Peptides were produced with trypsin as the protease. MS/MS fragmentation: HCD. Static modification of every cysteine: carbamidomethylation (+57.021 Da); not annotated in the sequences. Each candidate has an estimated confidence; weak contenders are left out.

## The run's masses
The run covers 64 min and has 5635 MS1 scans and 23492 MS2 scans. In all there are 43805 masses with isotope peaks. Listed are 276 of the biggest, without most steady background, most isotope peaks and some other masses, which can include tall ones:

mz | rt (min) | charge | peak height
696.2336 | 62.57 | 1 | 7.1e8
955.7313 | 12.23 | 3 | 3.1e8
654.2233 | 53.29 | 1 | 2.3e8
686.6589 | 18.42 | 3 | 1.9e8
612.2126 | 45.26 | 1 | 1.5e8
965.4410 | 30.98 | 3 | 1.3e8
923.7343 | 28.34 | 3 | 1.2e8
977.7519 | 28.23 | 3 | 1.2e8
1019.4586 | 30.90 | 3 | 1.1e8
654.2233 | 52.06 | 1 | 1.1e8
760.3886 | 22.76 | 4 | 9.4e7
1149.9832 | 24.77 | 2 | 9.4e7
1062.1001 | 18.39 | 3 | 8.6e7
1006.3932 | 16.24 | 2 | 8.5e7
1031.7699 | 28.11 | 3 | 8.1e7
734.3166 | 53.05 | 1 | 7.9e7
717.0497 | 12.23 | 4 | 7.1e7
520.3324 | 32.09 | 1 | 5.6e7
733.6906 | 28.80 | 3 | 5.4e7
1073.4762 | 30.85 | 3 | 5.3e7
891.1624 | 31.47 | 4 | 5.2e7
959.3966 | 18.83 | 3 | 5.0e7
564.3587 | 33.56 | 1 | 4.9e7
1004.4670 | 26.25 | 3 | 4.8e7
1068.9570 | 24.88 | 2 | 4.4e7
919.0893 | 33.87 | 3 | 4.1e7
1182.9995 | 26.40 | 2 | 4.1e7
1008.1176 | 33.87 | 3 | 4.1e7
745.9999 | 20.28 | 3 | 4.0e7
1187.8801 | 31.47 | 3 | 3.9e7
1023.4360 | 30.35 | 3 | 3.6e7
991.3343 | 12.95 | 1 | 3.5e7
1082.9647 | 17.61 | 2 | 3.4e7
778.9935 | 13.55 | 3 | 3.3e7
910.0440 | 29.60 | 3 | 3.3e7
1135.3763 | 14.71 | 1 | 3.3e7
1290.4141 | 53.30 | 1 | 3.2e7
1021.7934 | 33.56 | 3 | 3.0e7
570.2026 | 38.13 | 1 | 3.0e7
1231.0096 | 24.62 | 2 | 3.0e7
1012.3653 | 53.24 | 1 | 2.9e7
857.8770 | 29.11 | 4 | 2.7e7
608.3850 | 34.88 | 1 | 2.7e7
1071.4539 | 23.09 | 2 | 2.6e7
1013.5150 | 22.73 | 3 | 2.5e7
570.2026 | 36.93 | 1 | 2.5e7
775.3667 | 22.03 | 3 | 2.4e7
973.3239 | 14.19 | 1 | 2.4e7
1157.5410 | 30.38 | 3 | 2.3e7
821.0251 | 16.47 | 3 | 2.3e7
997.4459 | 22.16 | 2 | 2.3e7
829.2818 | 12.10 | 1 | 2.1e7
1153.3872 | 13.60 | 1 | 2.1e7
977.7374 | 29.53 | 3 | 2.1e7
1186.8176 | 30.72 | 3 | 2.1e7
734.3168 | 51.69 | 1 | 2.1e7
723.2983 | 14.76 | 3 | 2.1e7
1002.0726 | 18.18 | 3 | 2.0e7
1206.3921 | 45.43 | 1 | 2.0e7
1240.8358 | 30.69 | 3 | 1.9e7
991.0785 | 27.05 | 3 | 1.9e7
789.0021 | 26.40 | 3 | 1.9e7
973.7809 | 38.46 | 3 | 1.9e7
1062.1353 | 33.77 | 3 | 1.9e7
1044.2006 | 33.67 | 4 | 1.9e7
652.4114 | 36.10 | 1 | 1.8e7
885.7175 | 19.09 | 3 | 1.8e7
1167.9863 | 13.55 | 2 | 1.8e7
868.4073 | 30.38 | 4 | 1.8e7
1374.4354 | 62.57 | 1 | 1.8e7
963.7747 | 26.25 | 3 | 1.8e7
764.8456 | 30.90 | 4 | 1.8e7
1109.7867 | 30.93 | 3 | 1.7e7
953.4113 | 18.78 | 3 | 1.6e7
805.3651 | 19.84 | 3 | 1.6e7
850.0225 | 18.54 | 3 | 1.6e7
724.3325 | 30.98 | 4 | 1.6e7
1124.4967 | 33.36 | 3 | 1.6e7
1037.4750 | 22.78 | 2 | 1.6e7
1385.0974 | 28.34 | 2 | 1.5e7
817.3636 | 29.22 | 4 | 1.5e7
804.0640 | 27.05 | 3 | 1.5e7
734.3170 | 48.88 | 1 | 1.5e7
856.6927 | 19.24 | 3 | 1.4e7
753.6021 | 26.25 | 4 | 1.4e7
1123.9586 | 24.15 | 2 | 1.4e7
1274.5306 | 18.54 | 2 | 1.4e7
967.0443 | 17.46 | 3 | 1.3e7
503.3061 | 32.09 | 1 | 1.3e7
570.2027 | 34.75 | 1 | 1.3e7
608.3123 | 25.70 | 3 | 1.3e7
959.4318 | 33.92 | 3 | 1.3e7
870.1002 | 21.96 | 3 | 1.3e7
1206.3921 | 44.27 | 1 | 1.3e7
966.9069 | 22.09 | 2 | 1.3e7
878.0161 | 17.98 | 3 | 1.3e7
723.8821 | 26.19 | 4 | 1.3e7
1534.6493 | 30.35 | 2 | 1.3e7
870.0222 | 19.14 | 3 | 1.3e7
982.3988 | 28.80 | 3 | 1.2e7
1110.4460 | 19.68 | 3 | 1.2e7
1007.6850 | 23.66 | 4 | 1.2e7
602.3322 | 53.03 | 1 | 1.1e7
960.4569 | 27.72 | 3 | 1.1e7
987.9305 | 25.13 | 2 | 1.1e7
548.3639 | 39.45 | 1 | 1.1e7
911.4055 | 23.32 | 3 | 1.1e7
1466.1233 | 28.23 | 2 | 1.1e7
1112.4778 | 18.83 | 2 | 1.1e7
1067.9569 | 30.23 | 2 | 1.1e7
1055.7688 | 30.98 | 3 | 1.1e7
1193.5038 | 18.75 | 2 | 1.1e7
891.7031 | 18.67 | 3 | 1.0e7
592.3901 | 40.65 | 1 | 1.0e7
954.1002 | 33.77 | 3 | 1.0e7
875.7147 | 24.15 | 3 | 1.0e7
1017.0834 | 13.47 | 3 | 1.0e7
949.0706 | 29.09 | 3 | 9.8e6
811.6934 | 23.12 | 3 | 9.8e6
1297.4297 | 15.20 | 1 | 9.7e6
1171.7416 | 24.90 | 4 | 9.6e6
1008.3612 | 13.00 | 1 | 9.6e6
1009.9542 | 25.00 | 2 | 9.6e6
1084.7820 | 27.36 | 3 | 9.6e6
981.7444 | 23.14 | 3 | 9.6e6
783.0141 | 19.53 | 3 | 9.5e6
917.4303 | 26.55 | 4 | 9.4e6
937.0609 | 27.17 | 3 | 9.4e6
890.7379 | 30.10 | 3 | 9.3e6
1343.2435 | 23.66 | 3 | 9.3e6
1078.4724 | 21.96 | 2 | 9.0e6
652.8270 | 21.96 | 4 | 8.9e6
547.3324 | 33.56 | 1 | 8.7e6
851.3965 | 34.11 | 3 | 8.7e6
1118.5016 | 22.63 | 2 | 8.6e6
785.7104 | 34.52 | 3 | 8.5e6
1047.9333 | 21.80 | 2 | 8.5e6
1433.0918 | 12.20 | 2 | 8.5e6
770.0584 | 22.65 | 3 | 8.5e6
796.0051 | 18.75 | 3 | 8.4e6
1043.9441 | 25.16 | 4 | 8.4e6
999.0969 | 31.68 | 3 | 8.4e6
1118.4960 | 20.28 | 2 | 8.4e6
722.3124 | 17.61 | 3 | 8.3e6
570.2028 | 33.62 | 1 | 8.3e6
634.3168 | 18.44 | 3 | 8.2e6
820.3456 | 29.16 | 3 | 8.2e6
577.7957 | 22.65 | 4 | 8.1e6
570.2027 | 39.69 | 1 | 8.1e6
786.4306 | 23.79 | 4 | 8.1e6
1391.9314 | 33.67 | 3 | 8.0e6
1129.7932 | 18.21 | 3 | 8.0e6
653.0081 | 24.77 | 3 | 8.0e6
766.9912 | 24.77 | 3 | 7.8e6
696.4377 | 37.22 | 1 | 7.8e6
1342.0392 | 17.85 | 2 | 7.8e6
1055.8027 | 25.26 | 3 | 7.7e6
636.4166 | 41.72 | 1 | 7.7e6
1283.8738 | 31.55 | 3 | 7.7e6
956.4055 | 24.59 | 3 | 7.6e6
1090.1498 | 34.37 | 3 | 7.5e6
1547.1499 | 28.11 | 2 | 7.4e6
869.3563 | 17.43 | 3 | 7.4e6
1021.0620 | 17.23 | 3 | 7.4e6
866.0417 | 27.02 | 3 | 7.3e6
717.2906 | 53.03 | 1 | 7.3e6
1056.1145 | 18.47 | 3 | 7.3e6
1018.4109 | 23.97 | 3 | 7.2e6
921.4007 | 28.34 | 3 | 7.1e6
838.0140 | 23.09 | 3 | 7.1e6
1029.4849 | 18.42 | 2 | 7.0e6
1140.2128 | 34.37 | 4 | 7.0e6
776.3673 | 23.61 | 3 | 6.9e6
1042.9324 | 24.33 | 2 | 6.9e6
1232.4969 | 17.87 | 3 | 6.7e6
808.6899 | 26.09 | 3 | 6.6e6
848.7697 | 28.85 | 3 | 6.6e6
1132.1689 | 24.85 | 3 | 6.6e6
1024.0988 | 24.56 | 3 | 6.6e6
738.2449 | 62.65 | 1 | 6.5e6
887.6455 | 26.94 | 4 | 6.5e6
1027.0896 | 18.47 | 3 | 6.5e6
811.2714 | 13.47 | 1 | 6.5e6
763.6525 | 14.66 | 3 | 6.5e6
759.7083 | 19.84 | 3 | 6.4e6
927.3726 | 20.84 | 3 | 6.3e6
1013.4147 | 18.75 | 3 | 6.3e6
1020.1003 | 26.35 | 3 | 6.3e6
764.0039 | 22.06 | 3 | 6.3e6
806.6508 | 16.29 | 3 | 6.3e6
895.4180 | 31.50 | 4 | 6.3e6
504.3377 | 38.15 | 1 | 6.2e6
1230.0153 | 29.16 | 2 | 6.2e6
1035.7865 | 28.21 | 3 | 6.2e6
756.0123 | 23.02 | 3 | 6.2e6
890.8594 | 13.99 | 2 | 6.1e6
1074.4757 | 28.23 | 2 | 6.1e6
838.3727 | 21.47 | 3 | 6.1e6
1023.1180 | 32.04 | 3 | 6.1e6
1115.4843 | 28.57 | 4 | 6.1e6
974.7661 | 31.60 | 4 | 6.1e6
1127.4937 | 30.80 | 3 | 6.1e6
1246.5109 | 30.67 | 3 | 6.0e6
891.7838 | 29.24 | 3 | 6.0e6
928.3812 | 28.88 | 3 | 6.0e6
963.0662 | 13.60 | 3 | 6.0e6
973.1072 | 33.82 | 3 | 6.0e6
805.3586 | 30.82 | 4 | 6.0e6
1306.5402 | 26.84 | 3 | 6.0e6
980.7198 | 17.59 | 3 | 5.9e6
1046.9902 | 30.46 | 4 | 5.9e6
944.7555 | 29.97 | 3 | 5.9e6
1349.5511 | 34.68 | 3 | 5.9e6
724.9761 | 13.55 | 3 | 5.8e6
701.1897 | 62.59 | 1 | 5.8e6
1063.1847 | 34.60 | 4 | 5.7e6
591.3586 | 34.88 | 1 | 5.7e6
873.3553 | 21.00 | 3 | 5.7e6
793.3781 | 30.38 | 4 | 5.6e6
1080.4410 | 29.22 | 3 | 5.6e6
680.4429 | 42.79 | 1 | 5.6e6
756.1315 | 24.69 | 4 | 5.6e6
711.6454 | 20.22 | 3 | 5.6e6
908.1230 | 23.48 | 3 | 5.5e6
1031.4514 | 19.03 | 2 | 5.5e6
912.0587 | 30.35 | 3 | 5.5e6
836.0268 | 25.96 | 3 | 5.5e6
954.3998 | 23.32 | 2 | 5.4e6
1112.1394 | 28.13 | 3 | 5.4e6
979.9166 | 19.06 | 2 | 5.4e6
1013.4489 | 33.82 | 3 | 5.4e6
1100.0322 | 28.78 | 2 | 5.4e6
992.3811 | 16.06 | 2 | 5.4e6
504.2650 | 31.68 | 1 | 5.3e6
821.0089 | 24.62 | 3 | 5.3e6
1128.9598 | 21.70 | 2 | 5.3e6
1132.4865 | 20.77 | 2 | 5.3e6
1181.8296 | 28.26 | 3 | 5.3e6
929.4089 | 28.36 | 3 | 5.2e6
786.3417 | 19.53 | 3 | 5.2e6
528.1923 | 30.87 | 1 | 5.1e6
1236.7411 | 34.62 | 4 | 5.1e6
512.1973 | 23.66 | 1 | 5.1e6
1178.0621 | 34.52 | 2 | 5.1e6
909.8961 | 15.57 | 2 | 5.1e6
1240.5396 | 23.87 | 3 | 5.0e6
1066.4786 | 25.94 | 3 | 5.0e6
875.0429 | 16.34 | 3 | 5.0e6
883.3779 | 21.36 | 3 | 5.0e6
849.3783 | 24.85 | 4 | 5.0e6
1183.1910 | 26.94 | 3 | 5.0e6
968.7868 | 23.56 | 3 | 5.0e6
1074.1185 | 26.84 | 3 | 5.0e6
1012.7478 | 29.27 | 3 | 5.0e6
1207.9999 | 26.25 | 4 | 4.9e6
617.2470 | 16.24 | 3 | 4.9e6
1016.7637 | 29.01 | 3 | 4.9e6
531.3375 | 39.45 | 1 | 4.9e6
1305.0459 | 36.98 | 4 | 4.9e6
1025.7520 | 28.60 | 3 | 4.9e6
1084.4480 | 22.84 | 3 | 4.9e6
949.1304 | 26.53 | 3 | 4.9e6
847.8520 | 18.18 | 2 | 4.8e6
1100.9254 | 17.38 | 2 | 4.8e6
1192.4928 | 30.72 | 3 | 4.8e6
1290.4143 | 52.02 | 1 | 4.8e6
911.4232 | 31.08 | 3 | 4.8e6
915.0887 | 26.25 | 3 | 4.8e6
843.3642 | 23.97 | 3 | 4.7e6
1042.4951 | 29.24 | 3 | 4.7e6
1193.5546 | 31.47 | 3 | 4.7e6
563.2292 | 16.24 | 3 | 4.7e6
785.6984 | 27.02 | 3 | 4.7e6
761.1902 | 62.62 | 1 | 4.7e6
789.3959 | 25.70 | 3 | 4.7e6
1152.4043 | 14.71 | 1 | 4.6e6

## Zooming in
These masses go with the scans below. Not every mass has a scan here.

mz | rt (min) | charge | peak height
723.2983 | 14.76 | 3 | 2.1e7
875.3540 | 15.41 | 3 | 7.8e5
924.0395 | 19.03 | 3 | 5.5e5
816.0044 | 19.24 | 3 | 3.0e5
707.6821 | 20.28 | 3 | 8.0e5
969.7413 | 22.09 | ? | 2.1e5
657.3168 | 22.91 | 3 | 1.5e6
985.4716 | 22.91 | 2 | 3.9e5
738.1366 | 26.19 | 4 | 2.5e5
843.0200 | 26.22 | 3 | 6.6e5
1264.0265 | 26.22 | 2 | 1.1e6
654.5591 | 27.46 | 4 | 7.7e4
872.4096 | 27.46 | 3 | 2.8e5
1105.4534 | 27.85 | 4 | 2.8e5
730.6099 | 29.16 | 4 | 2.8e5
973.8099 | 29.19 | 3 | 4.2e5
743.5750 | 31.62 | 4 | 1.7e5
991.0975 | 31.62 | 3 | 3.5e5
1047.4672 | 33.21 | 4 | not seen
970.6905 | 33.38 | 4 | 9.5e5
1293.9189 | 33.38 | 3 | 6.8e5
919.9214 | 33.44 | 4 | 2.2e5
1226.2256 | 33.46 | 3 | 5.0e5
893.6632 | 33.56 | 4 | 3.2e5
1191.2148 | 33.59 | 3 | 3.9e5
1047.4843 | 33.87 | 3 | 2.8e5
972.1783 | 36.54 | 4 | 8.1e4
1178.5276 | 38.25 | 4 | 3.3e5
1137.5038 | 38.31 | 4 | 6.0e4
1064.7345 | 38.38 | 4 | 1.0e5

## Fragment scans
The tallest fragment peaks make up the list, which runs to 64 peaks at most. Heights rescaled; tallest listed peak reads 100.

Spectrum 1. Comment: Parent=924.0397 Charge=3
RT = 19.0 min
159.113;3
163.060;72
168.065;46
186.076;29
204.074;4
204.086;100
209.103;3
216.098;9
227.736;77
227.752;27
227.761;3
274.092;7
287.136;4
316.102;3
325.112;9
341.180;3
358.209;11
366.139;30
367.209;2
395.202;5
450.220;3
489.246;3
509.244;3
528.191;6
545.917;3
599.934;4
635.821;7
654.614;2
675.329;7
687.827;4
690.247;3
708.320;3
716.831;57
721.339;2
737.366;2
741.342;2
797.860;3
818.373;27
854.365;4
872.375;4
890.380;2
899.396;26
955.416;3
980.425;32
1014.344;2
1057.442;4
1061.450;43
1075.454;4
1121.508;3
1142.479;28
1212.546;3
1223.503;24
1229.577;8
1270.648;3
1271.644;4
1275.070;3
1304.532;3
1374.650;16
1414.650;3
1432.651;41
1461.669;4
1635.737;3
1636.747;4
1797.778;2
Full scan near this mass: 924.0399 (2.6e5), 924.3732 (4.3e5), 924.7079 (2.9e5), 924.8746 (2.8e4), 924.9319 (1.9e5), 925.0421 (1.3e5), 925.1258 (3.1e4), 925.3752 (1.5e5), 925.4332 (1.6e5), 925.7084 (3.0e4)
Marked peaks: 204.086 HexNAc oxonium; 716.831 Y1(2+); 168.065 HexNAc-2H2O oxonium; 1061.450 Y5(2+); 1432.651 Y1; 980.425 Y4(2+); 366.139 HexHexNAc oxonium; 186.076 HexNAc-H2O oxonium; 818.373 Y2(2+); 899.396 Y3(2+); 358.209 y3; 1229.577 Y0; 528.191 Hex2HexNAc oxonium; 395.202 b4; 599.934 Y3(3+); 287.136 y5-NH3(2+); 872.375 b8; 854.365 b8-H2O; 1636.747 Y2 isotope; 159.113 a2; 545.917 Y2(3+); 955.416 y8-NH3; 489.246 y4; 1635.737 Y2; 341.180 y3-NH3; 209.103 AH internal; 509.244 b5; 741.342 b7; 1797.778 Y3; 721.339 y6; 367.209 a4
First choice: SVAHN[+1540.5285]MTMPNK
Posterior probability: 90%
Competing matches: none close

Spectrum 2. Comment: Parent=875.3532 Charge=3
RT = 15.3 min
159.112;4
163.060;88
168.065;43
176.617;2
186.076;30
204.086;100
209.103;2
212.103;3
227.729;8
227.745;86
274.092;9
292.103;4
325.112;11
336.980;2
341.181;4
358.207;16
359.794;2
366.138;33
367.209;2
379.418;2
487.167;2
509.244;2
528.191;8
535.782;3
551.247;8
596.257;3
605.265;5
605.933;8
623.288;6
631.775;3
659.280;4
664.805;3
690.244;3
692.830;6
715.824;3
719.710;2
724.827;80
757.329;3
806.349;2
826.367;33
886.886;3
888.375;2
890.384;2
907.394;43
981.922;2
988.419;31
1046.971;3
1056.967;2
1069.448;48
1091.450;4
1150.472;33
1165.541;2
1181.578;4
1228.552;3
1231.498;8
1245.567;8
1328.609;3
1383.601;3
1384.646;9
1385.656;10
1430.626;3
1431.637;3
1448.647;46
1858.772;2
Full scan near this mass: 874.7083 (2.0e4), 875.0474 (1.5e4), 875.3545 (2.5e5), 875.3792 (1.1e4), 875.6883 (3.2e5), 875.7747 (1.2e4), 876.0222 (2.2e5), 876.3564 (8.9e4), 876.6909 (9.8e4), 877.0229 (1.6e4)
Marked peaks: 204.086 HexNAc oxonium; 724.827 Y1(2+); 1069.448 Y5(2+); 1448.647 Y1; 907.394 Y3(2+); 168.065 HexNAc-2H2O oxonium; 826.367 Y2(2+); 366.138 HexHexNAc oxonium; 988.419 y8; 186.076 HexNAc-H2O oxonium; 358.207 y3; 528.191 Hex2HexNAc oxonium; 1245.567 Y0; 551.247 Y2(3+); 623.288 Y0(2+); 605.265 Y3(3+); 159.112 a2; 659.280 Y4(3+); 341.181 y3-NH3; 212.103 PN internal; 757.329 b7; 888.375 b8; 509.244 b5; 209.103 AH internal
First choice: SVAHNM[+15.9949]TMPNK carrying about 1378 Da of N-glycan of unsettled composition
Posterior probability: 90%
Competing matches: none close

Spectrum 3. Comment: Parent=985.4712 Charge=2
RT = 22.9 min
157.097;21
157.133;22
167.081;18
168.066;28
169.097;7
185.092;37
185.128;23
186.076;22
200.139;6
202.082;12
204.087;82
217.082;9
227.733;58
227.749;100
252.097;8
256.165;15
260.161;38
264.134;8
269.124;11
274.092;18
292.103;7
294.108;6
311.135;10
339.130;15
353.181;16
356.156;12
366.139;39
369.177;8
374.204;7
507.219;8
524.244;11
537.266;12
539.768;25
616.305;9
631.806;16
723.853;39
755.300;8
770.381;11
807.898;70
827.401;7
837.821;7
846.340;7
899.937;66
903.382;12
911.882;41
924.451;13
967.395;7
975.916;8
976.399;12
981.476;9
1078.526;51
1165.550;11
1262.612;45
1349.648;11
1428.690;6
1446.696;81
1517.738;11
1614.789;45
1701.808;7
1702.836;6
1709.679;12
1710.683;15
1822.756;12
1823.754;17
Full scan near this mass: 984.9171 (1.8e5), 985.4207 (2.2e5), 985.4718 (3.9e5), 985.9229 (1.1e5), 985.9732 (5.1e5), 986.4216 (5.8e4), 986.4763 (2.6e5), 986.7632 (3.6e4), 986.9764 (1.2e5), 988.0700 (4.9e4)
Marked peaks: 1446.696 y16; 807.898 y18(2+); 899.937 y20(2+); 1078.526 y12; 1614.789 y18; 1262.612 y14; 723.853 y16(2+); 185.092 PS internal; 539.768 y12(2+); 157.097 PS-CO internal; 167.081 PS-H2O internal; 353.181 PSPA internal; 631.806 y14(2+); 339.130 b4-NH3; 924.451 y10; 537.266 PSPAPS internal; 356.156 b4; 770.381 y8; 1349.648 y15; 269.124 b3; 524.244 b6; 1165.550 y13; 1517.738 y17; 616.305 y6; 217.082 SE internal; 981.476 y11; 369.177 PSPS internal; 252.097 b3-NH3; 507.219 b6-NH3; 169.097 PA internal; 1701.808 y19; 827.401 y9; 1428.690 y16-H2O
First choice: GNPSPAPSPSPGPGPGPGASER
Posterior probability: 99%
Competing matches: none close

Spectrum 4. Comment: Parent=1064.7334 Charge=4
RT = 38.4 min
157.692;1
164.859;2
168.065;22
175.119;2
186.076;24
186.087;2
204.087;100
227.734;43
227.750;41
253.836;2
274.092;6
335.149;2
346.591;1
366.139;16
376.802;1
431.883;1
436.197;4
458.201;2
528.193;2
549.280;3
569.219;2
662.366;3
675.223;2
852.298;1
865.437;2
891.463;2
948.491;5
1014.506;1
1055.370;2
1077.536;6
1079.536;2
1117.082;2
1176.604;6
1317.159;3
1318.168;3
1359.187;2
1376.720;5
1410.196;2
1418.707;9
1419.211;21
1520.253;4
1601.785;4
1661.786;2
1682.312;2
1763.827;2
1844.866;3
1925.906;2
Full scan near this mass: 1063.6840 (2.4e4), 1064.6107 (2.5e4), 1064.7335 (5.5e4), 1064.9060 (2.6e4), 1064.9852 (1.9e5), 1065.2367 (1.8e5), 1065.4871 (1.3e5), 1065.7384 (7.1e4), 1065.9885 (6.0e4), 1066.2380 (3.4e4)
Marked peaks: 204.087 HexNAc oxonium; 186.076 HexNAc-H2O oxonium; 168.065 HexNAc-2H2O oxonium; 1419.211 Y1(2+) isotope; 366.139 HexHexNAc oxonium; 1418.707 Y1(2+); 1176.604 y11; 1077.536 y10; 1376.720 y13; 948.491 y9; 1520.253 Y2(2+); 436.197 y3; 549.280 y4; 1317.159 Y0(2+); 662.366 y5; 528.193 Hex2HexNAc oxonium; 458.201 b5; 335.149 y2; 1682.312 Y4(2+); 186.087 QG internal; 175.119 y1; 891.463 y8
First choice: GSQGQFPLTQN[+1622.5816]VTVVEGGTAILTCR
Posterior probability: 90%
Competing matches: none close

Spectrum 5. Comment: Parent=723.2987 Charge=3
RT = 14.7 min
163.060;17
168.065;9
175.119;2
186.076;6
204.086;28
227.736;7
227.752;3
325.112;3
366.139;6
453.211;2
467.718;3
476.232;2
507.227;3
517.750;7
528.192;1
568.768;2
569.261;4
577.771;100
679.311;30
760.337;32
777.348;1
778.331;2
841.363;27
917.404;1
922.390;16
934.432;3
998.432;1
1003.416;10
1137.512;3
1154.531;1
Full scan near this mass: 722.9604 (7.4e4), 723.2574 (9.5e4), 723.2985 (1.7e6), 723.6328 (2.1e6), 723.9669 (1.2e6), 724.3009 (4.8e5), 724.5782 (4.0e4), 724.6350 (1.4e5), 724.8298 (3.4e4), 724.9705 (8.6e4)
Marked peaks: -
First choice: none found

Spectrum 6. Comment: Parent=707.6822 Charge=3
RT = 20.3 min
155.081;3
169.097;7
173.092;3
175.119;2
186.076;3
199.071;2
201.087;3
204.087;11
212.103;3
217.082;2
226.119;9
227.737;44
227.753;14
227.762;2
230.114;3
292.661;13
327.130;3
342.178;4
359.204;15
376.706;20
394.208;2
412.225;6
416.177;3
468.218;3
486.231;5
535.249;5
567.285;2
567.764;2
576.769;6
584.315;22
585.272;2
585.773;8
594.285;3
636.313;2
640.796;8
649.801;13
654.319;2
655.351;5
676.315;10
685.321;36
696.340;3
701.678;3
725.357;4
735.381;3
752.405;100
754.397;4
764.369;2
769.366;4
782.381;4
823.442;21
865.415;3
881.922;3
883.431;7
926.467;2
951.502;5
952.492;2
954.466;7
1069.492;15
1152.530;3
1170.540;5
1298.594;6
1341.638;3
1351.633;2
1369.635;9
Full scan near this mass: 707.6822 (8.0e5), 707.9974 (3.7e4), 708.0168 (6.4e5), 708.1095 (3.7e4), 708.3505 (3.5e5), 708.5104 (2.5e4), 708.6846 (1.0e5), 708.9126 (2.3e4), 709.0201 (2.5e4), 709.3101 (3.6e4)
Marked peaks: 752.405 y7; 685.321 b14(2+); 584.315 y5; 823.442 y8; 376.706 y7(2+); 359.204 y3; 1069.492 b11; 649.801 b13(2+); 292.661 y5(2+); 676.315 b14-H2O(2+); 1369.635 b14; 226.119 PQ internal; 585.773 b12(2+); 640.796 b13-H2O(2+); 169.097 PA internal; 883.431 b9; 954.466 b10; 1298.594 b13; 412.225 y8(2+); 576.769 b12-H2O(2+); 1170.540 b12; 655.351 y6; 951.502 y9; 535.249 b11(2+); 486.231 b4; 769.366 b16(2+); 342.178 y3-NH3; 725.357 b7; 782.381 b8; 865.415 b9-H2O; 230.114 TQ internal; 881.922 b18(2+); 1341.638 a14; 701.678 parent-H2O(3+); 735.381 y7-NH3; 416.177 ADTQ internal; 173.092 a2; 1152.530 b12-H2O; 212.103 TQ-H2O internal; 201.087 b2; 468.218 b4-H2O; 926.467 a10; 567.285 y5-NH3; 654.319 b6; 175.119 y1; 199.071 DT-H2O internal; 636.313 b6-H2O; 217.082 DT internal; 764.369 b8-H2O; 1351.633 b14-H2O; 394.208 PAPQ internal
First choice: EAERPAAGTADTQAPAPQPSR
Posterior probability: 99%
Competing matches: none close

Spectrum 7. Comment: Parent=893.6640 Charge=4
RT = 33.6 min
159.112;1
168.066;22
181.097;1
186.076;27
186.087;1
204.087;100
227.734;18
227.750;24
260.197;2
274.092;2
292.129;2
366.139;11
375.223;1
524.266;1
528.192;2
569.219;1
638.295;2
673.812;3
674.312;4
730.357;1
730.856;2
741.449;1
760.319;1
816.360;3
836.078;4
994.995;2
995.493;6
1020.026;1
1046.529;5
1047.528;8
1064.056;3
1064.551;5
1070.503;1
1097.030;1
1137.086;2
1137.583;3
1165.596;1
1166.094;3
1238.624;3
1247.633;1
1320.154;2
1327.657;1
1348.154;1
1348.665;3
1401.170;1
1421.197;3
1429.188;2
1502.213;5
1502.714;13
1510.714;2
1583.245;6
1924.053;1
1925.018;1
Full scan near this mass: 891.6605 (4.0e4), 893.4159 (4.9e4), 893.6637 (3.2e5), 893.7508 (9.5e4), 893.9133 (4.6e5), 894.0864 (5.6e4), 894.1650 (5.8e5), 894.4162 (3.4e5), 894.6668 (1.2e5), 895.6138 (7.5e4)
Marked peaks: 204.087 HexNAc oxonium; 186.076 HexNAc-H2O oxonium; 168.066 HexNAc-2H2O oxonium; 366.139 HexHexNAc oxonium; 1064.551 Y1(2+) isotope; 1238.624 Y2+Fuc(2+); 1137.583 Y1+Fuc(2+) isotope; 1064.056 Y1(2+); 1166.094 Y2(2+) isotope; 292.129 b2; 260.197 y2; 1137.086 Y1+Fuc(2+); 528.192 Hex2HexNAc oxonium; 1165.596 Y2(2+); 741.449 y7; 1070.503 b9; 375.223 y3; 1327.657 Y4(2+)
First choice: YQPIN[+1647.6132]STHELGPLVDLK
Posterior probability: 90%
Competing matches: none close

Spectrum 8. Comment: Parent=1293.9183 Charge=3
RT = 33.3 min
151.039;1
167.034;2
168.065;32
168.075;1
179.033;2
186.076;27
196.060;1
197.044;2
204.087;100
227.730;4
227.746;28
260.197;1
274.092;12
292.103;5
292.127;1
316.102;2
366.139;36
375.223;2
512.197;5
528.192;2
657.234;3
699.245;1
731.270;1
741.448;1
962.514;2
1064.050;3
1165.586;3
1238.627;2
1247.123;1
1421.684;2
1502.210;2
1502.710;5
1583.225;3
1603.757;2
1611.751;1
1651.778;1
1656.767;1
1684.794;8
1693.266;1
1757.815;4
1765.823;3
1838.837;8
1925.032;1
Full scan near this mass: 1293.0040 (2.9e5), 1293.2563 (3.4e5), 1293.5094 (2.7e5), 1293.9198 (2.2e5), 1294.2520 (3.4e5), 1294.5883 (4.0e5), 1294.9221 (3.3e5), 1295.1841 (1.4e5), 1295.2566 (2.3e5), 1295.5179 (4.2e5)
Marked peaks: 204.087 HexNAc oxonium; 366.139 HexHexNAc oxonium; 168.065 HexNAc-2H2O oxonium; 186.076 HexNAc-H2O oxonium; 512.197 HexHexNAcFuc oxonium; 1064.050 Y1(2+); 1165.586 b10-H2O; 528.192 Hex2HexNAc oxonium; 962.514 Y0(2+); 375.223 y3; 1238.627 Y2+Fuc(2+); 741.448 y7; 260.197 y2; 292.127 b2
First choice: YQPINSTHELGPLVDLK plus an N-glycan near 1956 Da; its composition is open
Posterior probability: 90%
Competing matches: none close

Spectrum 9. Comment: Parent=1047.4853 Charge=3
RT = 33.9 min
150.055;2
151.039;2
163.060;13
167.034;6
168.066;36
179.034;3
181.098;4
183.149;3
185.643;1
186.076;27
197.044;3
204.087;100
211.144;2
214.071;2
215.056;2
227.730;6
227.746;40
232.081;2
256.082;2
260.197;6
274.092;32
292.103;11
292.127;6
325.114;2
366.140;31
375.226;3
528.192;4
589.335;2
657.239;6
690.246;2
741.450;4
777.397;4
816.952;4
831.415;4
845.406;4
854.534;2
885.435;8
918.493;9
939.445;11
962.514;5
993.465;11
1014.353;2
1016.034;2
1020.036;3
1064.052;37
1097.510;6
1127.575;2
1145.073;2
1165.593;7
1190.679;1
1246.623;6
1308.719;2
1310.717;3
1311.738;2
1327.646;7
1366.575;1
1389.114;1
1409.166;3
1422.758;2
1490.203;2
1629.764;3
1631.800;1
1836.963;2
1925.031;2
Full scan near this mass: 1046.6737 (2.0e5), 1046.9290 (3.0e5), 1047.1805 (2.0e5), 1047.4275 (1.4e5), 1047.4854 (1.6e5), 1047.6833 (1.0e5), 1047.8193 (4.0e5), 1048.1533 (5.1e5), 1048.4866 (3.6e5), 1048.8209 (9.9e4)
Marked peaks: 204.087 HexNAc oxonium; 1064.052 Y1(2+); 168.066 HexNAc-2H2O oxonium; 366.140 HexHexNAc oxonium; 186.076 HexNAc-H2O oxonium; 939.445 Y5(3+); 885.435 Y4(3+); 1327.646 Y4(2+); 1165.593 Y2(2+); 292.127 b2; 260.197 y2; 1246.623 Y3(2+); 962.514 Y0(2+); 816.952 y15(2+); 528.192 Hex2HexNAc oxonium; 777.397 Y2(3+); 831.415 Y3(3+); 741.450 y7; 183.149 PI-CO internal; 375.226 y3; 211.144 PI internal; 854.534 y8; 1308.719 y12; 1422.758 y13
First choice: YQPINSTHELGPLVDLK carrying about 1216 Da of N-glycan of unsettled composition
Posterior probability: 90%
Competing matches: none close

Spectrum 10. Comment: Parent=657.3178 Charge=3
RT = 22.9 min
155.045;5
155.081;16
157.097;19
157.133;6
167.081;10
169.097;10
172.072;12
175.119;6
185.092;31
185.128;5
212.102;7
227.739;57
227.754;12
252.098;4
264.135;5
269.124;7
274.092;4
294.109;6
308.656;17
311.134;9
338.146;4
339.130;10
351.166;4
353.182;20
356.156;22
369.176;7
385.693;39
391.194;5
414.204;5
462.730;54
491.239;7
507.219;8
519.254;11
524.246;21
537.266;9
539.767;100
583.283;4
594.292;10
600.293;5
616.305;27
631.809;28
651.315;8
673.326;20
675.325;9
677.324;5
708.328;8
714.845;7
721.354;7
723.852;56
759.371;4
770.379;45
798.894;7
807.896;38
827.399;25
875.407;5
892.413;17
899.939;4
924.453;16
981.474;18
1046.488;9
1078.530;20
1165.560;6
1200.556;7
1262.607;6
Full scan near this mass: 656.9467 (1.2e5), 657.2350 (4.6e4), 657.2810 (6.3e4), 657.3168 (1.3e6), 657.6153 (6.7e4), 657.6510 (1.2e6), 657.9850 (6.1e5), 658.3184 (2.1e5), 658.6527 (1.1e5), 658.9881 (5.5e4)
Same neutral mass as scan 3, at another charge and at about the same time. Shared peaks include that scan's y12, y12(2+), y13, y14, y14(2+), y16(2+), y18(2+) and y20(2+).
Marked peaks: 539.767 y12(2+); 723.852 y16(2+); 462.730 y10(2+); 770.379 y8; 385.693 y8(2+); 807.896 y18(2+); 185.092 PS internal; 631.809 y14(2+); 616.305 y6; 827.399 y9; 356.156 b4; 524.246 b6; 673.326 y7; 1078.530 y12; 353.182 PSPA internal; 157.097 PS-CO internal; 981.474 y11; 892.413 b10; 308.656 y6(2+); 924.453 y10; 155.081 PG internal; 172.072 b2; 519.254 y5; 339.130 b4-NH3; 169.097 PA internal; 167.081 PS-H2O internal; 537.266 PSPAPS internal; 675.325 y15(2+); 1046.488 b12; 708.328 b8; 507.219 b6-NH3; 651.315 parent-H2O(3+); 269.124 b3; 714.845 y16-H2O(2+); 491.239 y11(2+); 1200.556 b14; 212.102 NP internal; 798.894 y18-H2O(2+); 369.176 PSPS internal; 1262.607 y14; 175.119 y1; 1165.560 y13; 155.045 b2-NH3; 414.204 y9(2+); 391.194 y3; 600.293 y20(3+); 583.283 y13(2+); 899.939 y20(2+); 252.098 b3-NH3; 759.371 y17(2+); 338.146 b4-H2O
First choice: GNPSPAPSPSPGPGPGPGASER
Posterior probability: 99%
Competing matches: none close

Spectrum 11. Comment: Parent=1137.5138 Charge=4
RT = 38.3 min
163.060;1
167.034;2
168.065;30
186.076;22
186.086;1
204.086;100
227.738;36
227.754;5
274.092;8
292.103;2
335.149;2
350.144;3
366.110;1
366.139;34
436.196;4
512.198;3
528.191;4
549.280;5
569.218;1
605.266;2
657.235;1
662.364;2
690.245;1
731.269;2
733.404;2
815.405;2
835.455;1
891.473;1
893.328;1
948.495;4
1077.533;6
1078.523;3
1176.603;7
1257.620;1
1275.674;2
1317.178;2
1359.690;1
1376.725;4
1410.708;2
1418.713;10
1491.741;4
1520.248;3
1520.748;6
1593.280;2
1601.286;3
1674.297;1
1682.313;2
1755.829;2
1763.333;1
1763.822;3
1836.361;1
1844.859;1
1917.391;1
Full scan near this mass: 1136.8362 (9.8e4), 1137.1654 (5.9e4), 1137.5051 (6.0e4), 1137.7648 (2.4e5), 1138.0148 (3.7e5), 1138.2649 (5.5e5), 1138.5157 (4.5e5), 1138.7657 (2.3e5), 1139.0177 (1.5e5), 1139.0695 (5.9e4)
Marked peaks: 204.086 HexNAc oxonium; 366.139 HexHexNAc oxonium; 168.065 HexNAc-2H2O oxonium; 186.076 HexNAc-H2O oxonium; 1418.713 Y1(2+); 274.092 NeuAc-H2O oxonium; 1176.603 y11; 1077.533 y10; 1520.748 Y2(2+) isotope; 549.280 y4; 948.495 y9; 436.196 y3; 528.191 Hex2HexNAc oxonium; 1376.725 y13; 1601.286 Y3(2+); 1763.822 Y5(2+) isotope; 1520.248 Y2(2+); 662.364 y5; 292.103 NeuAc oxonium; 1682.313 Y4(2+); 1275.674 y12; 1317.178 Y0(2+); 733.404 y6; 335.149 y2; 605.266 b6; 815.405 b8; 657.235 HexHexNAcNeuAc oxonium; 891.473 y8; 1359.690 y13-NH3; 1763.333 Y5(2+); 186.086 QG internal; 1257.620 b12
First choice: GSQGQFPLTQNVTVVEGGTAILTCR with an N-glycan of about 1914 Da, composition not settled
Posterior probability: 90%
Competing matches: none close

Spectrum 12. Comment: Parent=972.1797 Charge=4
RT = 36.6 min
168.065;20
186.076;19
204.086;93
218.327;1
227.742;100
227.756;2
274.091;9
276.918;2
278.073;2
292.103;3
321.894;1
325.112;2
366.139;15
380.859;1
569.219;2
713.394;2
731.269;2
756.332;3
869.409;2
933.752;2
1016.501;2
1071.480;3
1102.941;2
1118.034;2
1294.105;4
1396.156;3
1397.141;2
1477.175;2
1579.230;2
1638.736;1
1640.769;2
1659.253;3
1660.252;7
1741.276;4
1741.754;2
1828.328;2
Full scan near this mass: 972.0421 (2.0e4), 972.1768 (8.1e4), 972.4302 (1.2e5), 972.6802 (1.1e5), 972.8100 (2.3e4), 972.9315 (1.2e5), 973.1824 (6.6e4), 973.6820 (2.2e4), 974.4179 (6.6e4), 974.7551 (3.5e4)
Marked peaks: -
First choice: no peptide assigned

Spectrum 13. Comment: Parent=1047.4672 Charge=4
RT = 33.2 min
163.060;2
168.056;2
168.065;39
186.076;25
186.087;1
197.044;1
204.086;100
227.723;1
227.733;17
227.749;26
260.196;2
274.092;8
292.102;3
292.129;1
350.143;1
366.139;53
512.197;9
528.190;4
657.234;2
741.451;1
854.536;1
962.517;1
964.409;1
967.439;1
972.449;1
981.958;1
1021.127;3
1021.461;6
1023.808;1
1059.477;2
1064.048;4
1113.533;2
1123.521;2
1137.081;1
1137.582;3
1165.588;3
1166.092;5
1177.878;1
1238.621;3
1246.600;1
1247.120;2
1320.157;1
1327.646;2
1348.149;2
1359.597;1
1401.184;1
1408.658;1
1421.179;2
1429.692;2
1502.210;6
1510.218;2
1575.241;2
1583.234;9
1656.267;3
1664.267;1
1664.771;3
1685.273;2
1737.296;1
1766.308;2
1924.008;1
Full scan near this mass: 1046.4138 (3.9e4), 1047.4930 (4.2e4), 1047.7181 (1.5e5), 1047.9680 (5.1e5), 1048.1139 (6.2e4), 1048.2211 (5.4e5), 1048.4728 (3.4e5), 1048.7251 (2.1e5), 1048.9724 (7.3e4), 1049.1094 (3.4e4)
Marked peaks: 204.086 HexNAc oxonium; 366.139 HexHexNAc oxonium; 168.065 HexNAc-2H2O oxonium; 186.076 HexNAc-H2O oxonium; 512.197 HexHexNAcFuc oxonium; 274.092 NeuAc-H2O oxonium; 1166.092 Y2(2+) isotope; 528.190 Hex2HexNAc oxonium; 1064.048 Y1(2+); 292.102 NeuAc oxonium; 1165.588 Y2(2+); 1238.621 Y2+Fuc(2+); 1137.582 Y1+Fuc(2+) isotope; 260.196 y2; 657.234 HexHexNAcNeuAc oxonium; 1327.646 Y4(2+); 292.129 b2; 1137.081 Y1+Fuc(2+); 1924.008 Y0; 1246.600 Y3(2+); 962.517 Y0(2+); 854.536 y8; 741.451 y7; 1408.658 Y5(2+)
First choice: YQPIN[+2262.8143]STHELGPLVDLK
Posterior probability: 90%
Competing matches: none close

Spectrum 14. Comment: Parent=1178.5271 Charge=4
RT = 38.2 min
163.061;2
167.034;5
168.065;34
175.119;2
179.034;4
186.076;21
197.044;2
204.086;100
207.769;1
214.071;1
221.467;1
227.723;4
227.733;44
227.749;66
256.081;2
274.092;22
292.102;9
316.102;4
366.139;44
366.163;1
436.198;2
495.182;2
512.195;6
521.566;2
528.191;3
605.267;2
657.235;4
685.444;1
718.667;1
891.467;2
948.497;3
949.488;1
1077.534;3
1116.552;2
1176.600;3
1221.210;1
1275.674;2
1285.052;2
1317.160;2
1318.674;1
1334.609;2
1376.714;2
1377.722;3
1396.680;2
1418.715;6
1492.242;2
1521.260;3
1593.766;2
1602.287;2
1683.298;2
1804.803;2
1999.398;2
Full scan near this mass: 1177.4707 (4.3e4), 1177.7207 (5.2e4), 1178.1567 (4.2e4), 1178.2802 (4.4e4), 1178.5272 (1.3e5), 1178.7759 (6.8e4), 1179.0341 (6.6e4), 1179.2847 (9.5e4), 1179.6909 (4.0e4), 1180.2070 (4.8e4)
Marked peaks: 204.086 HexNAc oxonium; 366.139 HexHexNAc oxonium; 168.065 HexNAc-2H2O oxonium; 186.076 HexNAc-H2O oxonium; 1418.715 Y1(2+); 512.195 HexHexNAcFuc oxonium; 528.191 Hex2HexNAc oxonium; 1077.534 y10; 1176.600 y11; 1377.722 y13 isotope; 948.497 y9; 1275.674 y12; 1376.714 y13; 1317.160 Y0(2+); 891.467 y8; 175.119 y1; 436.198 y3; 605.267 b6
First choice: GSQGQFPLTQNVTVVEGGTAILTCR plus an N-glycan near 2077 Da; its composition is open, taking the precursor as the M+1 isotope peak
Posterior probability: 90%
Competing matches: none close

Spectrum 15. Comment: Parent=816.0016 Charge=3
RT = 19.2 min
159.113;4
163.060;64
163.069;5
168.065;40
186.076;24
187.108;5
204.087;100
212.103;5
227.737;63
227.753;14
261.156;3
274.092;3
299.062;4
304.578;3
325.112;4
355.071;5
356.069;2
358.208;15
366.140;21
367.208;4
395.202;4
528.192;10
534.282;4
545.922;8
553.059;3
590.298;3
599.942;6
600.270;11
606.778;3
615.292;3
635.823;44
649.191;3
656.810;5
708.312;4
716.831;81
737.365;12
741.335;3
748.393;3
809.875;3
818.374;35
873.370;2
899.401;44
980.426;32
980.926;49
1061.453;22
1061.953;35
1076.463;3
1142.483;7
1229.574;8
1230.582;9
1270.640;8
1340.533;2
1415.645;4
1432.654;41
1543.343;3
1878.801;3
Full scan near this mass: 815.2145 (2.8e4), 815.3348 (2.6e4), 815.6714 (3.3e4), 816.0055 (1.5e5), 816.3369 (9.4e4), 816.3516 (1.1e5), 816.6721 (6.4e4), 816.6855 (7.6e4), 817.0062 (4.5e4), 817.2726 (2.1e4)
Marked peaks: 204.087 HexNAc oxonium; 716.831 Y1(2+); 980.926 Y4(2+) isotope; 899.401 Y3(2+); 1432.654 Y1; 168.065 HexNAc-2H2O oxonium; 818.374 Y2(2+); 1061.953 Y5(2+) isotope; 980.426 Y4(2+); 186.076 HexNAc-H2O oxonium; 1061.453 Y5(2+); 366.140 HexHexNAc oxonium; 358.208 y3; 528.192 Hex2HexNAc oxonium; 1230.582 Y0 isotope; 545.922 Y2(3+); 1229.574 Y0; 212.103 PN internal; 187.108 b2; 367.208 a4; 159.113 a2; 395.202 b4; 261.156 y2; 741.335 b7; 615.292 Y0(2+); 590.298 y5
First choice: SVAHN[+1216.4229]MTMPNK
Posterior probability: 90%
Competing matches: none close

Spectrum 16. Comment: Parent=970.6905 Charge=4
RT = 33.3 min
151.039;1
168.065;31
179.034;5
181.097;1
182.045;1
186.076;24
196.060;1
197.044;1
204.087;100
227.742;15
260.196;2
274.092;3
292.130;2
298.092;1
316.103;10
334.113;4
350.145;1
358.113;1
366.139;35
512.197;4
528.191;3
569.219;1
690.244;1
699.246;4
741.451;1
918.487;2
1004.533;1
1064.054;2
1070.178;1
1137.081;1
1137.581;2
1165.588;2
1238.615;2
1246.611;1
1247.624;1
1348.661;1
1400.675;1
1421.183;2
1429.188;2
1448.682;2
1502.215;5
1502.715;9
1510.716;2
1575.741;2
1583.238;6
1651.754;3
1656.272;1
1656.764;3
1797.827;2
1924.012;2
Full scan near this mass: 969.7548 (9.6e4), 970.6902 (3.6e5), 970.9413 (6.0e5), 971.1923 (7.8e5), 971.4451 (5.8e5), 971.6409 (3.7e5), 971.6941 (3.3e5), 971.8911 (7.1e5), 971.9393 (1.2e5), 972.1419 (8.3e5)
Marked peaks: -
First choice: no reliable match

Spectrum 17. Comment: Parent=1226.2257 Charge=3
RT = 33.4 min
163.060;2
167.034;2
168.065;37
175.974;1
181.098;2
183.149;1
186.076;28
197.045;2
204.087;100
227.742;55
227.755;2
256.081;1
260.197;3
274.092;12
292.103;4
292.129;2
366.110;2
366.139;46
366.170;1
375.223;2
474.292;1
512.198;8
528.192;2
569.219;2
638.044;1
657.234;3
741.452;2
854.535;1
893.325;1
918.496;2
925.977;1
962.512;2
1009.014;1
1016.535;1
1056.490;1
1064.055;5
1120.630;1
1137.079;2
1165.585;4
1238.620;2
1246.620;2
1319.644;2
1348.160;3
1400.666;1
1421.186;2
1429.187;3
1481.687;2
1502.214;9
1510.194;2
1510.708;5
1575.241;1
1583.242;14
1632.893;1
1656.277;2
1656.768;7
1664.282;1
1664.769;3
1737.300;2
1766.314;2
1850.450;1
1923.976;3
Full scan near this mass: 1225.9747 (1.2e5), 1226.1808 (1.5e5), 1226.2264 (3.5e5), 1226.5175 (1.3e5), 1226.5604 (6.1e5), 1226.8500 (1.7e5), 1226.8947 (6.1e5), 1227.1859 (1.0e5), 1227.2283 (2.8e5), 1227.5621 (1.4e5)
Marked peaks: 204.087 HexNAc oxonium; 366.139 HexHexNAc oxonium; 168.065 HexNAc-2H2O oxonium; 186.076 HexNAc-H2O oxonium; 512.198 HexHexNAcFuc oxonium; 1064.055 Y1(2+); 260.197 y2; 292.129 b2; 962.512 Y0(2+); 528.192 Hex2HexNAc oxonium; 1137.079 Y1+Fuc(2+); 1238.620 Y2+Fuc(2+); 741.452 y7; 375.223 y3; 1319.644 b12-H2O; 1246.620 Y3(2+); 1632.893 y15; 854.535 y8; 1120.630 y10; 474.292 y4
First choice: YQPINSTHELGPLVDLK with an N-glycan of about 1753 Da, composition not settled
Posterior probability: 90%
Competing matches: none close

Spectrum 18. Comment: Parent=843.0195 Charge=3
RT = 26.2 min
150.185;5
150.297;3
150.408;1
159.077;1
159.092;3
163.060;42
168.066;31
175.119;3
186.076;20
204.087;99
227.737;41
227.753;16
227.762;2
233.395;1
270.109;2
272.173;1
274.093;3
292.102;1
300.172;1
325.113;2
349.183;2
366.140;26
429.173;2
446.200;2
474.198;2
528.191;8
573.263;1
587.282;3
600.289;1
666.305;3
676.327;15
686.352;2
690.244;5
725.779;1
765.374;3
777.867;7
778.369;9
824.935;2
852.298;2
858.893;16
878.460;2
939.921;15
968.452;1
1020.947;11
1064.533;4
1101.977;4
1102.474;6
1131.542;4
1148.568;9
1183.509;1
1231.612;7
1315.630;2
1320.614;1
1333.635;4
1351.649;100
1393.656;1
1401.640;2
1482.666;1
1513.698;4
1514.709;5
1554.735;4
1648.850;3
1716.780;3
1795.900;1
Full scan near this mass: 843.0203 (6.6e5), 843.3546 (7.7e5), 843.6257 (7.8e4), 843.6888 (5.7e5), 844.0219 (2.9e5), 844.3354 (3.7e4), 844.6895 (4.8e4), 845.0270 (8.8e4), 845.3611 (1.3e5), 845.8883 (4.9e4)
Marked peaks: 1351.649 Y1; 204.087 HexNAc oxonium; 168.066 HexNAc-2H2O oxonium; 366.140 HexHexNAc oxonium; 186.076 HexNAc-H2O oxonium; 858.893 Y3(2+); 676.327 Y1(2+); 939.921 Y4(2+); 1020.947 Y5(2+); 778.369 Y2(2+) isotope; 1148.568 Y0; 528.191 Hex2HexNAc oxonium; 777.867 Y2(2+); 1554.735 Y2; 175.119 y1; 587.282 b5; 1716.780 Y3; 159.092 immonium W; 349.183 y3; 474.198 b4; 270.109 b3-H2O; 446.200 y4-NH3; 686.352 b6; 300.172 WL internal; 272.173 WL-CO internal; 159.077 b2
First choice: GTEWLVNSSR with an N-glycan of about 1378 Da, composition not settled
Posterior probability: 90%
Competing matches: none close

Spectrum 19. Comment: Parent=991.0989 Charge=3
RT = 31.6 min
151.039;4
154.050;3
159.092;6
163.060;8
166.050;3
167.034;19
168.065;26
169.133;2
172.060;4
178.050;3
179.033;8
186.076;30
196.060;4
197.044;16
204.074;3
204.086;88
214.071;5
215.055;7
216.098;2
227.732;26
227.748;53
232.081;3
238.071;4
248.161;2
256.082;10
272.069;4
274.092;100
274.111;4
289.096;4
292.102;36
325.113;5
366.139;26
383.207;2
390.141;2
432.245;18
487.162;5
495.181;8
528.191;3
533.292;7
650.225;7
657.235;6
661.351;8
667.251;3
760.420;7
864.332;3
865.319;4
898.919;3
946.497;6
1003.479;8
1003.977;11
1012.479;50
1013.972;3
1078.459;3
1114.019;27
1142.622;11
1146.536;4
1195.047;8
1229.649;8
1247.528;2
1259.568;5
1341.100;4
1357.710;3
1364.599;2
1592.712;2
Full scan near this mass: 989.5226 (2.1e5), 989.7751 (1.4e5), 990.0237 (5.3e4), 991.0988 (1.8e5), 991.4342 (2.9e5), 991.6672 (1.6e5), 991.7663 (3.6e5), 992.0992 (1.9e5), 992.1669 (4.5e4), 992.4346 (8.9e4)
Marked peaks: 274.092 NeuAc-H2O oxonium; 204.086 HexNAc oxonium; 1012.479 Y0(2+); 292.102 NeuAc oxonium; 186.076 HexNAc-H2O oxonium; 1114.019 Y1(2+); 168.065 HexNAc-2H2O oxonium; 366.139 HexHexNAc oxonium; 432.245 y4; 1142.622 y10; 1229.649 y11; 661.351 y6; 650.225 b5-NH3; 760.420 y7; 533.292 y5; 946.497 y8; 657.235 HexHexNAcNeuAc oxonium; 159.092 y3-H2O(2+); 487.162 b4-NH3; 289.096 b2; 272.069 b2-NH3; 865.319 b7-NH3; 667.251 b5; 1078.459 b9; 1357.710 y12; 864.332 b7-H2O; 216.098 TN internal; 248.161 y2; 383.207 PVW internal; 390.141 b3; 1592.712 b13
First choice: QCTNYQSPVWVQTPSTK and O-linked sugar of composition HexNAc1Hex1NeuAc2 (+947.323 Da), position not fixed by the fragments
Posterior probability: 90%
Competing matches: none close

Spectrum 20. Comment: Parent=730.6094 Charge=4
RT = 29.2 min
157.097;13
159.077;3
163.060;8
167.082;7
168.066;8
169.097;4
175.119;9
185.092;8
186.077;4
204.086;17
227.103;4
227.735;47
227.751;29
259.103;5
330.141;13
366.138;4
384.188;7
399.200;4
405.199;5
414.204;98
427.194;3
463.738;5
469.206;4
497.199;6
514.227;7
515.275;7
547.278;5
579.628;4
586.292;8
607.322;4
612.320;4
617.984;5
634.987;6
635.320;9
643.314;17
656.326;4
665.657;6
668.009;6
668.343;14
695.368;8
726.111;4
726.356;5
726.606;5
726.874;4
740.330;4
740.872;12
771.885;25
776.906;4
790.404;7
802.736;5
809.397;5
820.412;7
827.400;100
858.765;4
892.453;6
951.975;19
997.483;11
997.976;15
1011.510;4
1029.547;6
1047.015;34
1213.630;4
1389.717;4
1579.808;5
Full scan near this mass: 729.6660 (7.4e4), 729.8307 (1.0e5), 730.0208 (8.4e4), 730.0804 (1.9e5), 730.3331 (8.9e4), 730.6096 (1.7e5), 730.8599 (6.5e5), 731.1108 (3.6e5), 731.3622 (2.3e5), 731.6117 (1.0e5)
Marked peaks: 827.400 y9; 414.204 y9(2+); 1047.015 b22(2+); 771.885 b17(2+); 643.314 y7; 997.976 b21(2+) isotope; 330.141 b4; 157.097 PS-CO internal; 997.483 b21(2+); 175.119 y1; 185.092 PS internal; 586.292 y6; 384.188 y3-NH3; 167.082 PS-H2O internal; 514.227 b6; 820.412 b18(2+); 497.199 b6-NH3; 892.453 b10; 726.356 parent-NH3(4+); 463.738 y10(2+); 405.199 y9-H2O(2+); 802.736 y25(3+); 726.606 parent-NH3(4+) isotope; 809.397 y9-H2O; 259.103 SGN internal; 227.103 PE internal; 399.200 a5; 169.097 PA internal; 726.111 parent-H2O(4+); 427.194 b5; 159.077 b2
First choice: ASGNPSPPALGEGPRPGPPPCVPSGGGAPER
Posterior probability: 90%
Competing matches: none close

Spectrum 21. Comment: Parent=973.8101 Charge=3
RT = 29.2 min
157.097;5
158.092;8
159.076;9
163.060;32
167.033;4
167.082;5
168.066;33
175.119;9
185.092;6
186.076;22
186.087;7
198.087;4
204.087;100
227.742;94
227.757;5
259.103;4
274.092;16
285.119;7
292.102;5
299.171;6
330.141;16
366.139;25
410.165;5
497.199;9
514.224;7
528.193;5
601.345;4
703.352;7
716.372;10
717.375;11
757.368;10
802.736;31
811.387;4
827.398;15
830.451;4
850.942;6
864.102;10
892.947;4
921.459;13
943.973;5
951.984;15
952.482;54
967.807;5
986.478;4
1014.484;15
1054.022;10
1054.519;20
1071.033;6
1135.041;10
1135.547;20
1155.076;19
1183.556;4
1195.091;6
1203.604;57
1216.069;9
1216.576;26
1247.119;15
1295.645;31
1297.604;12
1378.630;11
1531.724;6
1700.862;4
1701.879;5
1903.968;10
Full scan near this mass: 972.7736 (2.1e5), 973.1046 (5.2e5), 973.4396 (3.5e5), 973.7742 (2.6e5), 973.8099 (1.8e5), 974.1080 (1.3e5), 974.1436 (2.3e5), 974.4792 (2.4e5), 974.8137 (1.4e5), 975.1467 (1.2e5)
The same neutral mass as scan 20, in a different charge state and at about the same time. Recurring here: scan 20's b2, b4, b6, y1 and y9.
Marked peaks: 1203.604 y25(2+); 1295.645 y27(2+); 1216.576 b27-NH3(2+) isotope; 1135.547 b13; 1155.076 y24(2+); 330.141 b4; 1014.484 y21(2+); 827.398 y9; 1247.119 y26(2+); 921.459 y19(2+); 757.368 y16-H2O(2+); 1216.069 b27-NH3(2+); 497.199 b6-NH3; 159.076 b2; 175.119 y1; 158.092 y1-NH3; 514.224 b6; 186.087 GGA internal; 1531.724 y16; 1195.091 y25-NH3(2+); 1071.033 y22(2+); 410.165 b5-NH3; 967.807 parent-H2O(3+); 1183.556 y12; 259.103 SGN internal; 198.087 b3-H2O; 892.947 y18(2+)
First choice: ASGNPSPPALGEGPRPGPPPCVPSGGGAPER
Posterior probability: 90%
Competing matches: none close

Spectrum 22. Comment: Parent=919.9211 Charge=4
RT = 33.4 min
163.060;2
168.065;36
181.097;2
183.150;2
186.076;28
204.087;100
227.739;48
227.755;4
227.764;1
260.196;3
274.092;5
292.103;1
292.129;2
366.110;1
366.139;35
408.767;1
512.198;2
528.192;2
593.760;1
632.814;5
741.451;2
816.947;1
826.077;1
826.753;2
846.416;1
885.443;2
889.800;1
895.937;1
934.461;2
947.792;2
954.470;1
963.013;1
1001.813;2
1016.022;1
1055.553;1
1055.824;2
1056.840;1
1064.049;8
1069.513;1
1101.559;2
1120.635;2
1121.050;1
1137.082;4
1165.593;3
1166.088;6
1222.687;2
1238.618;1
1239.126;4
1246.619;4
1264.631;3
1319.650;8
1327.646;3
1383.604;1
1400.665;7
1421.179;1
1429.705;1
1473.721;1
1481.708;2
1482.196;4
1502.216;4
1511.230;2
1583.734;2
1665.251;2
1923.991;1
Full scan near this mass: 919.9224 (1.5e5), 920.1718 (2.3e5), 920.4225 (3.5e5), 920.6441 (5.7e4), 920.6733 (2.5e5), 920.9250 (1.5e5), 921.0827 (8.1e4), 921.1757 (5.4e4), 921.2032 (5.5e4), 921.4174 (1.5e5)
Marked peaks: 204.087 HexNAc oxonium; 168.065 HexNAc-2H2O oxonium; 366.139 HexHexNAc oxonium; 186.076 HexNAc-H2O oxonium; 1064.049 Y1(2+); 1166.088 Y2(2+) isotope; 1246.619 Y3(2+); 1239.126 Y2+Fuc(2+) isotope; 1137.082 Y1+Fuc(2+); 260.196 y2; 1165.593 Y2(2+); 1327.646 Y4(2+); 512.198 HexHexNAcFuc oxonium; 528.192 Hex2HexNAc oxonium; 292.129 b2; 741.451 y7; 1120.635 y10; 1238.618 Y2+Fuc(2+); 816.947 y15(2+); 826.077 Y2+Fuc(3+)
First choice: YQPINSTHELGPLVDLK with an N-glycan of about 1753 Da, composition not settled
Posterior probability: 90%
Competing matches: none close

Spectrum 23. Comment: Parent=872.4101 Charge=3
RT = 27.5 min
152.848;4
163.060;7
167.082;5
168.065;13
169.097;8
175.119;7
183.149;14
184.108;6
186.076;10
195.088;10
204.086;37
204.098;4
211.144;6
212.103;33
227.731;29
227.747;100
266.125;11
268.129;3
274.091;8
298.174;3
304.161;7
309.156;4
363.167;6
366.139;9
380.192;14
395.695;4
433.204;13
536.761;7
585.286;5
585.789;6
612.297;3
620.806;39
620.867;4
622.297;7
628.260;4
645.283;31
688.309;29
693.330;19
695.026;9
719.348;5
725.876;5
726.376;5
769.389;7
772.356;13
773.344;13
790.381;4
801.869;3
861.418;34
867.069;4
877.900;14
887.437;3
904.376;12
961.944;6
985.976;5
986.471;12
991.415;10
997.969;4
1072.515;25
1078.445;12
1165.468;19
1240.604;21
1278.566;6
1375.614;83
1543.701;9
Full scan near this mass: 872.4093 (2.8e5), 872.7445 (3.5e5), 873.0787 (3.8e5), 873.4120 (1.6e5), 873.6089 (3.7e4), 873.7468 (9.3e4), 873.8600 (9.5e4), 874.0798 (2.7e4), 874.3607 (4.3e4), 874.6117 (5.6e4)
Marked peaks: 1375.614 y12; 620.806 b14(2+); 861.418 b10; 212.103 PN internal; 645.283 y5; 688.309 y12(2+); 1072.515 b12; 1240.604 b14; 1165.468 y10; 693.330 b8; 183.149 PL-CO internal; 380.192 PAPN internal; 877.900 y16(2+); 772.356 y14(2+); 433.204 y3; 773.344 y6; 986.471 b21(2+) isotope; 1078.445 y9; 904.376 y7; 266.125 b3; 991.415 y8; 195.088 b2; 1543.701 y14; 169.097 AP internal; 769.389 b17(2+); 175.119 y1; 622.297 b7; 304.161 y2; 536.761 b12(2+); 211.144 PL internal; 1278.566 y11; 961.944 y18(2+); 184.108 PN-CO internal; 585.789 b13(2+) isotope; 985.976 b21(2+); 726.376 b16(2+) isotope; 585.286 b13(2+); 725.876 b16(2+); 395.695 b9(2+); 309.156 PNP internal; 628.260 y5-NH3; 790.381 b9; 298.174 PLS internal; 612.297 b14-NH3(2+)
First choice: GHAPSTAAPAPNPAPLSSSMQPDEER
Posterior probability: 99%
Competing matches: none close

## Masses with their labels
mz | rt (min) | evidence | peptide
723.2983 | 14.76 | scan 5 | unknown
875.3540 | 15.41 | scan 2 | SVAHNM[+15.9949]TMPNK with an N-glycan of about 1378 Da, composition not settled
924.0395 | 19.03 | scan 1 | SVAHN[+1540.5285]MTMPNK
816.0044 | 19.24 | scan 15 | SVAHN[+1216.4229]MTMPNK
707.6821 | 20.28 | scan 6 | EAERPAAGTADTQAPAPQPSR
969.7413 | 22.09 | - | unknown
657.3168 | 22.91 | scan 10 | GNPSPAPSPSPGPGPGPGASER
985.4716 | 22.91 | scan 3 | GNPSPAPSPSPGPGPGPGASER
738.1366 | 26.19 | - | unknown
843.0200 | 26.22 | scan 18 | GTEWLVNSSR with an N-glycan of about 1378 Da, composition not settled
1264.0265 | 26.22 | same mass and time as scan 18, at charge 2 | GTEWLVNSSR plus an N-glycan near 1378 Da; its composition is open
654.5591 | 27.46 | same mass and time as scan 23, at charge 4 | GHAPSTAAPAPNPAPLSSSMQPDEER
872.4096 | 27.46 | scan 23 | GHAPSTAAPAPNPAPLSSSMQPDEER
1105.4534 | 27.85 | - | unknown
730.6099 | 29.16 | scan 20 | ASGNPSPPALGEGPRPGPPPCVPSGGGAPER
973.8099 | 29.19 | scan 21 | ASGNPSPPALGEGPRPGPPPCVPSGGGAPER
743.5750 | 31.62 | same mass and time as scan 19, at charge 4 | QCTNYQSPVWVQTPSTK, carrying O-linked sugar of composition HexNAc1Hex1NeuAc2 (+947.323 Da) at an undetermined site
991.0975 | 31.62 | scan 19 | QCTNYQSPVWVQTPSTK and O-linked sugar of composition HexNAc1Hex1NeuAc2 (+947.323 Da), position not fixed by the fragments
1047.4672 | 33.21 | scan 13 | YQPIN[+2262.8143]STHELGPLVDLK
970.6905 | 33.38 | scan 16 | unknown
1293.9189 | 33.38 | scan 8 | YQPINSTHELGPLVDLK with an N-glycan of about 1956 Da, composition not settled
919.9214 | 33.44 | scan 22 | YQPINSTHELGPLVDLK, glycosylated (about 1753 Da of glycan, composition uncertain)
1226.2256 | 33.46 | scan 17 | YQPINSTHELGPLVDLK carrying about 1753 Da of N-glycan of unsettled composition
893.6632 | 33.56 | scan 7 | YQPIN[+1647.6132]STHELGPLVDLK
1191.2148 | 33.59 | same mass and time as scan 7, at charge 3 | YQPIN[+1647.6132]STHELGPLVDLK
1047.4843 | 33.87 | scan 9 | YQPINSTHELGPLVDLK plus an N-glycan near 1216 Da; its composition is open
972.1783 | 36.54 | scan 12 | unknown
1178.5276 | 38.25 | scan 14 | GSQGQFPLTQNVTVVEGGTAILTCR carrying about 2077 Da of N-glycan of unsettled composition, taking the precursor as the M+1 isotope peak
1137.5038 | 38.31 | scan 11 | GSQGQFPLTQNVTVVEGGTAILTCR with an N-glycan of about 1914 Da, composition not settled
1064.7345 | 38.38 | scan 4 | GSQGQFPLTQN[+1622.5816]VTVVEGGTAILTCR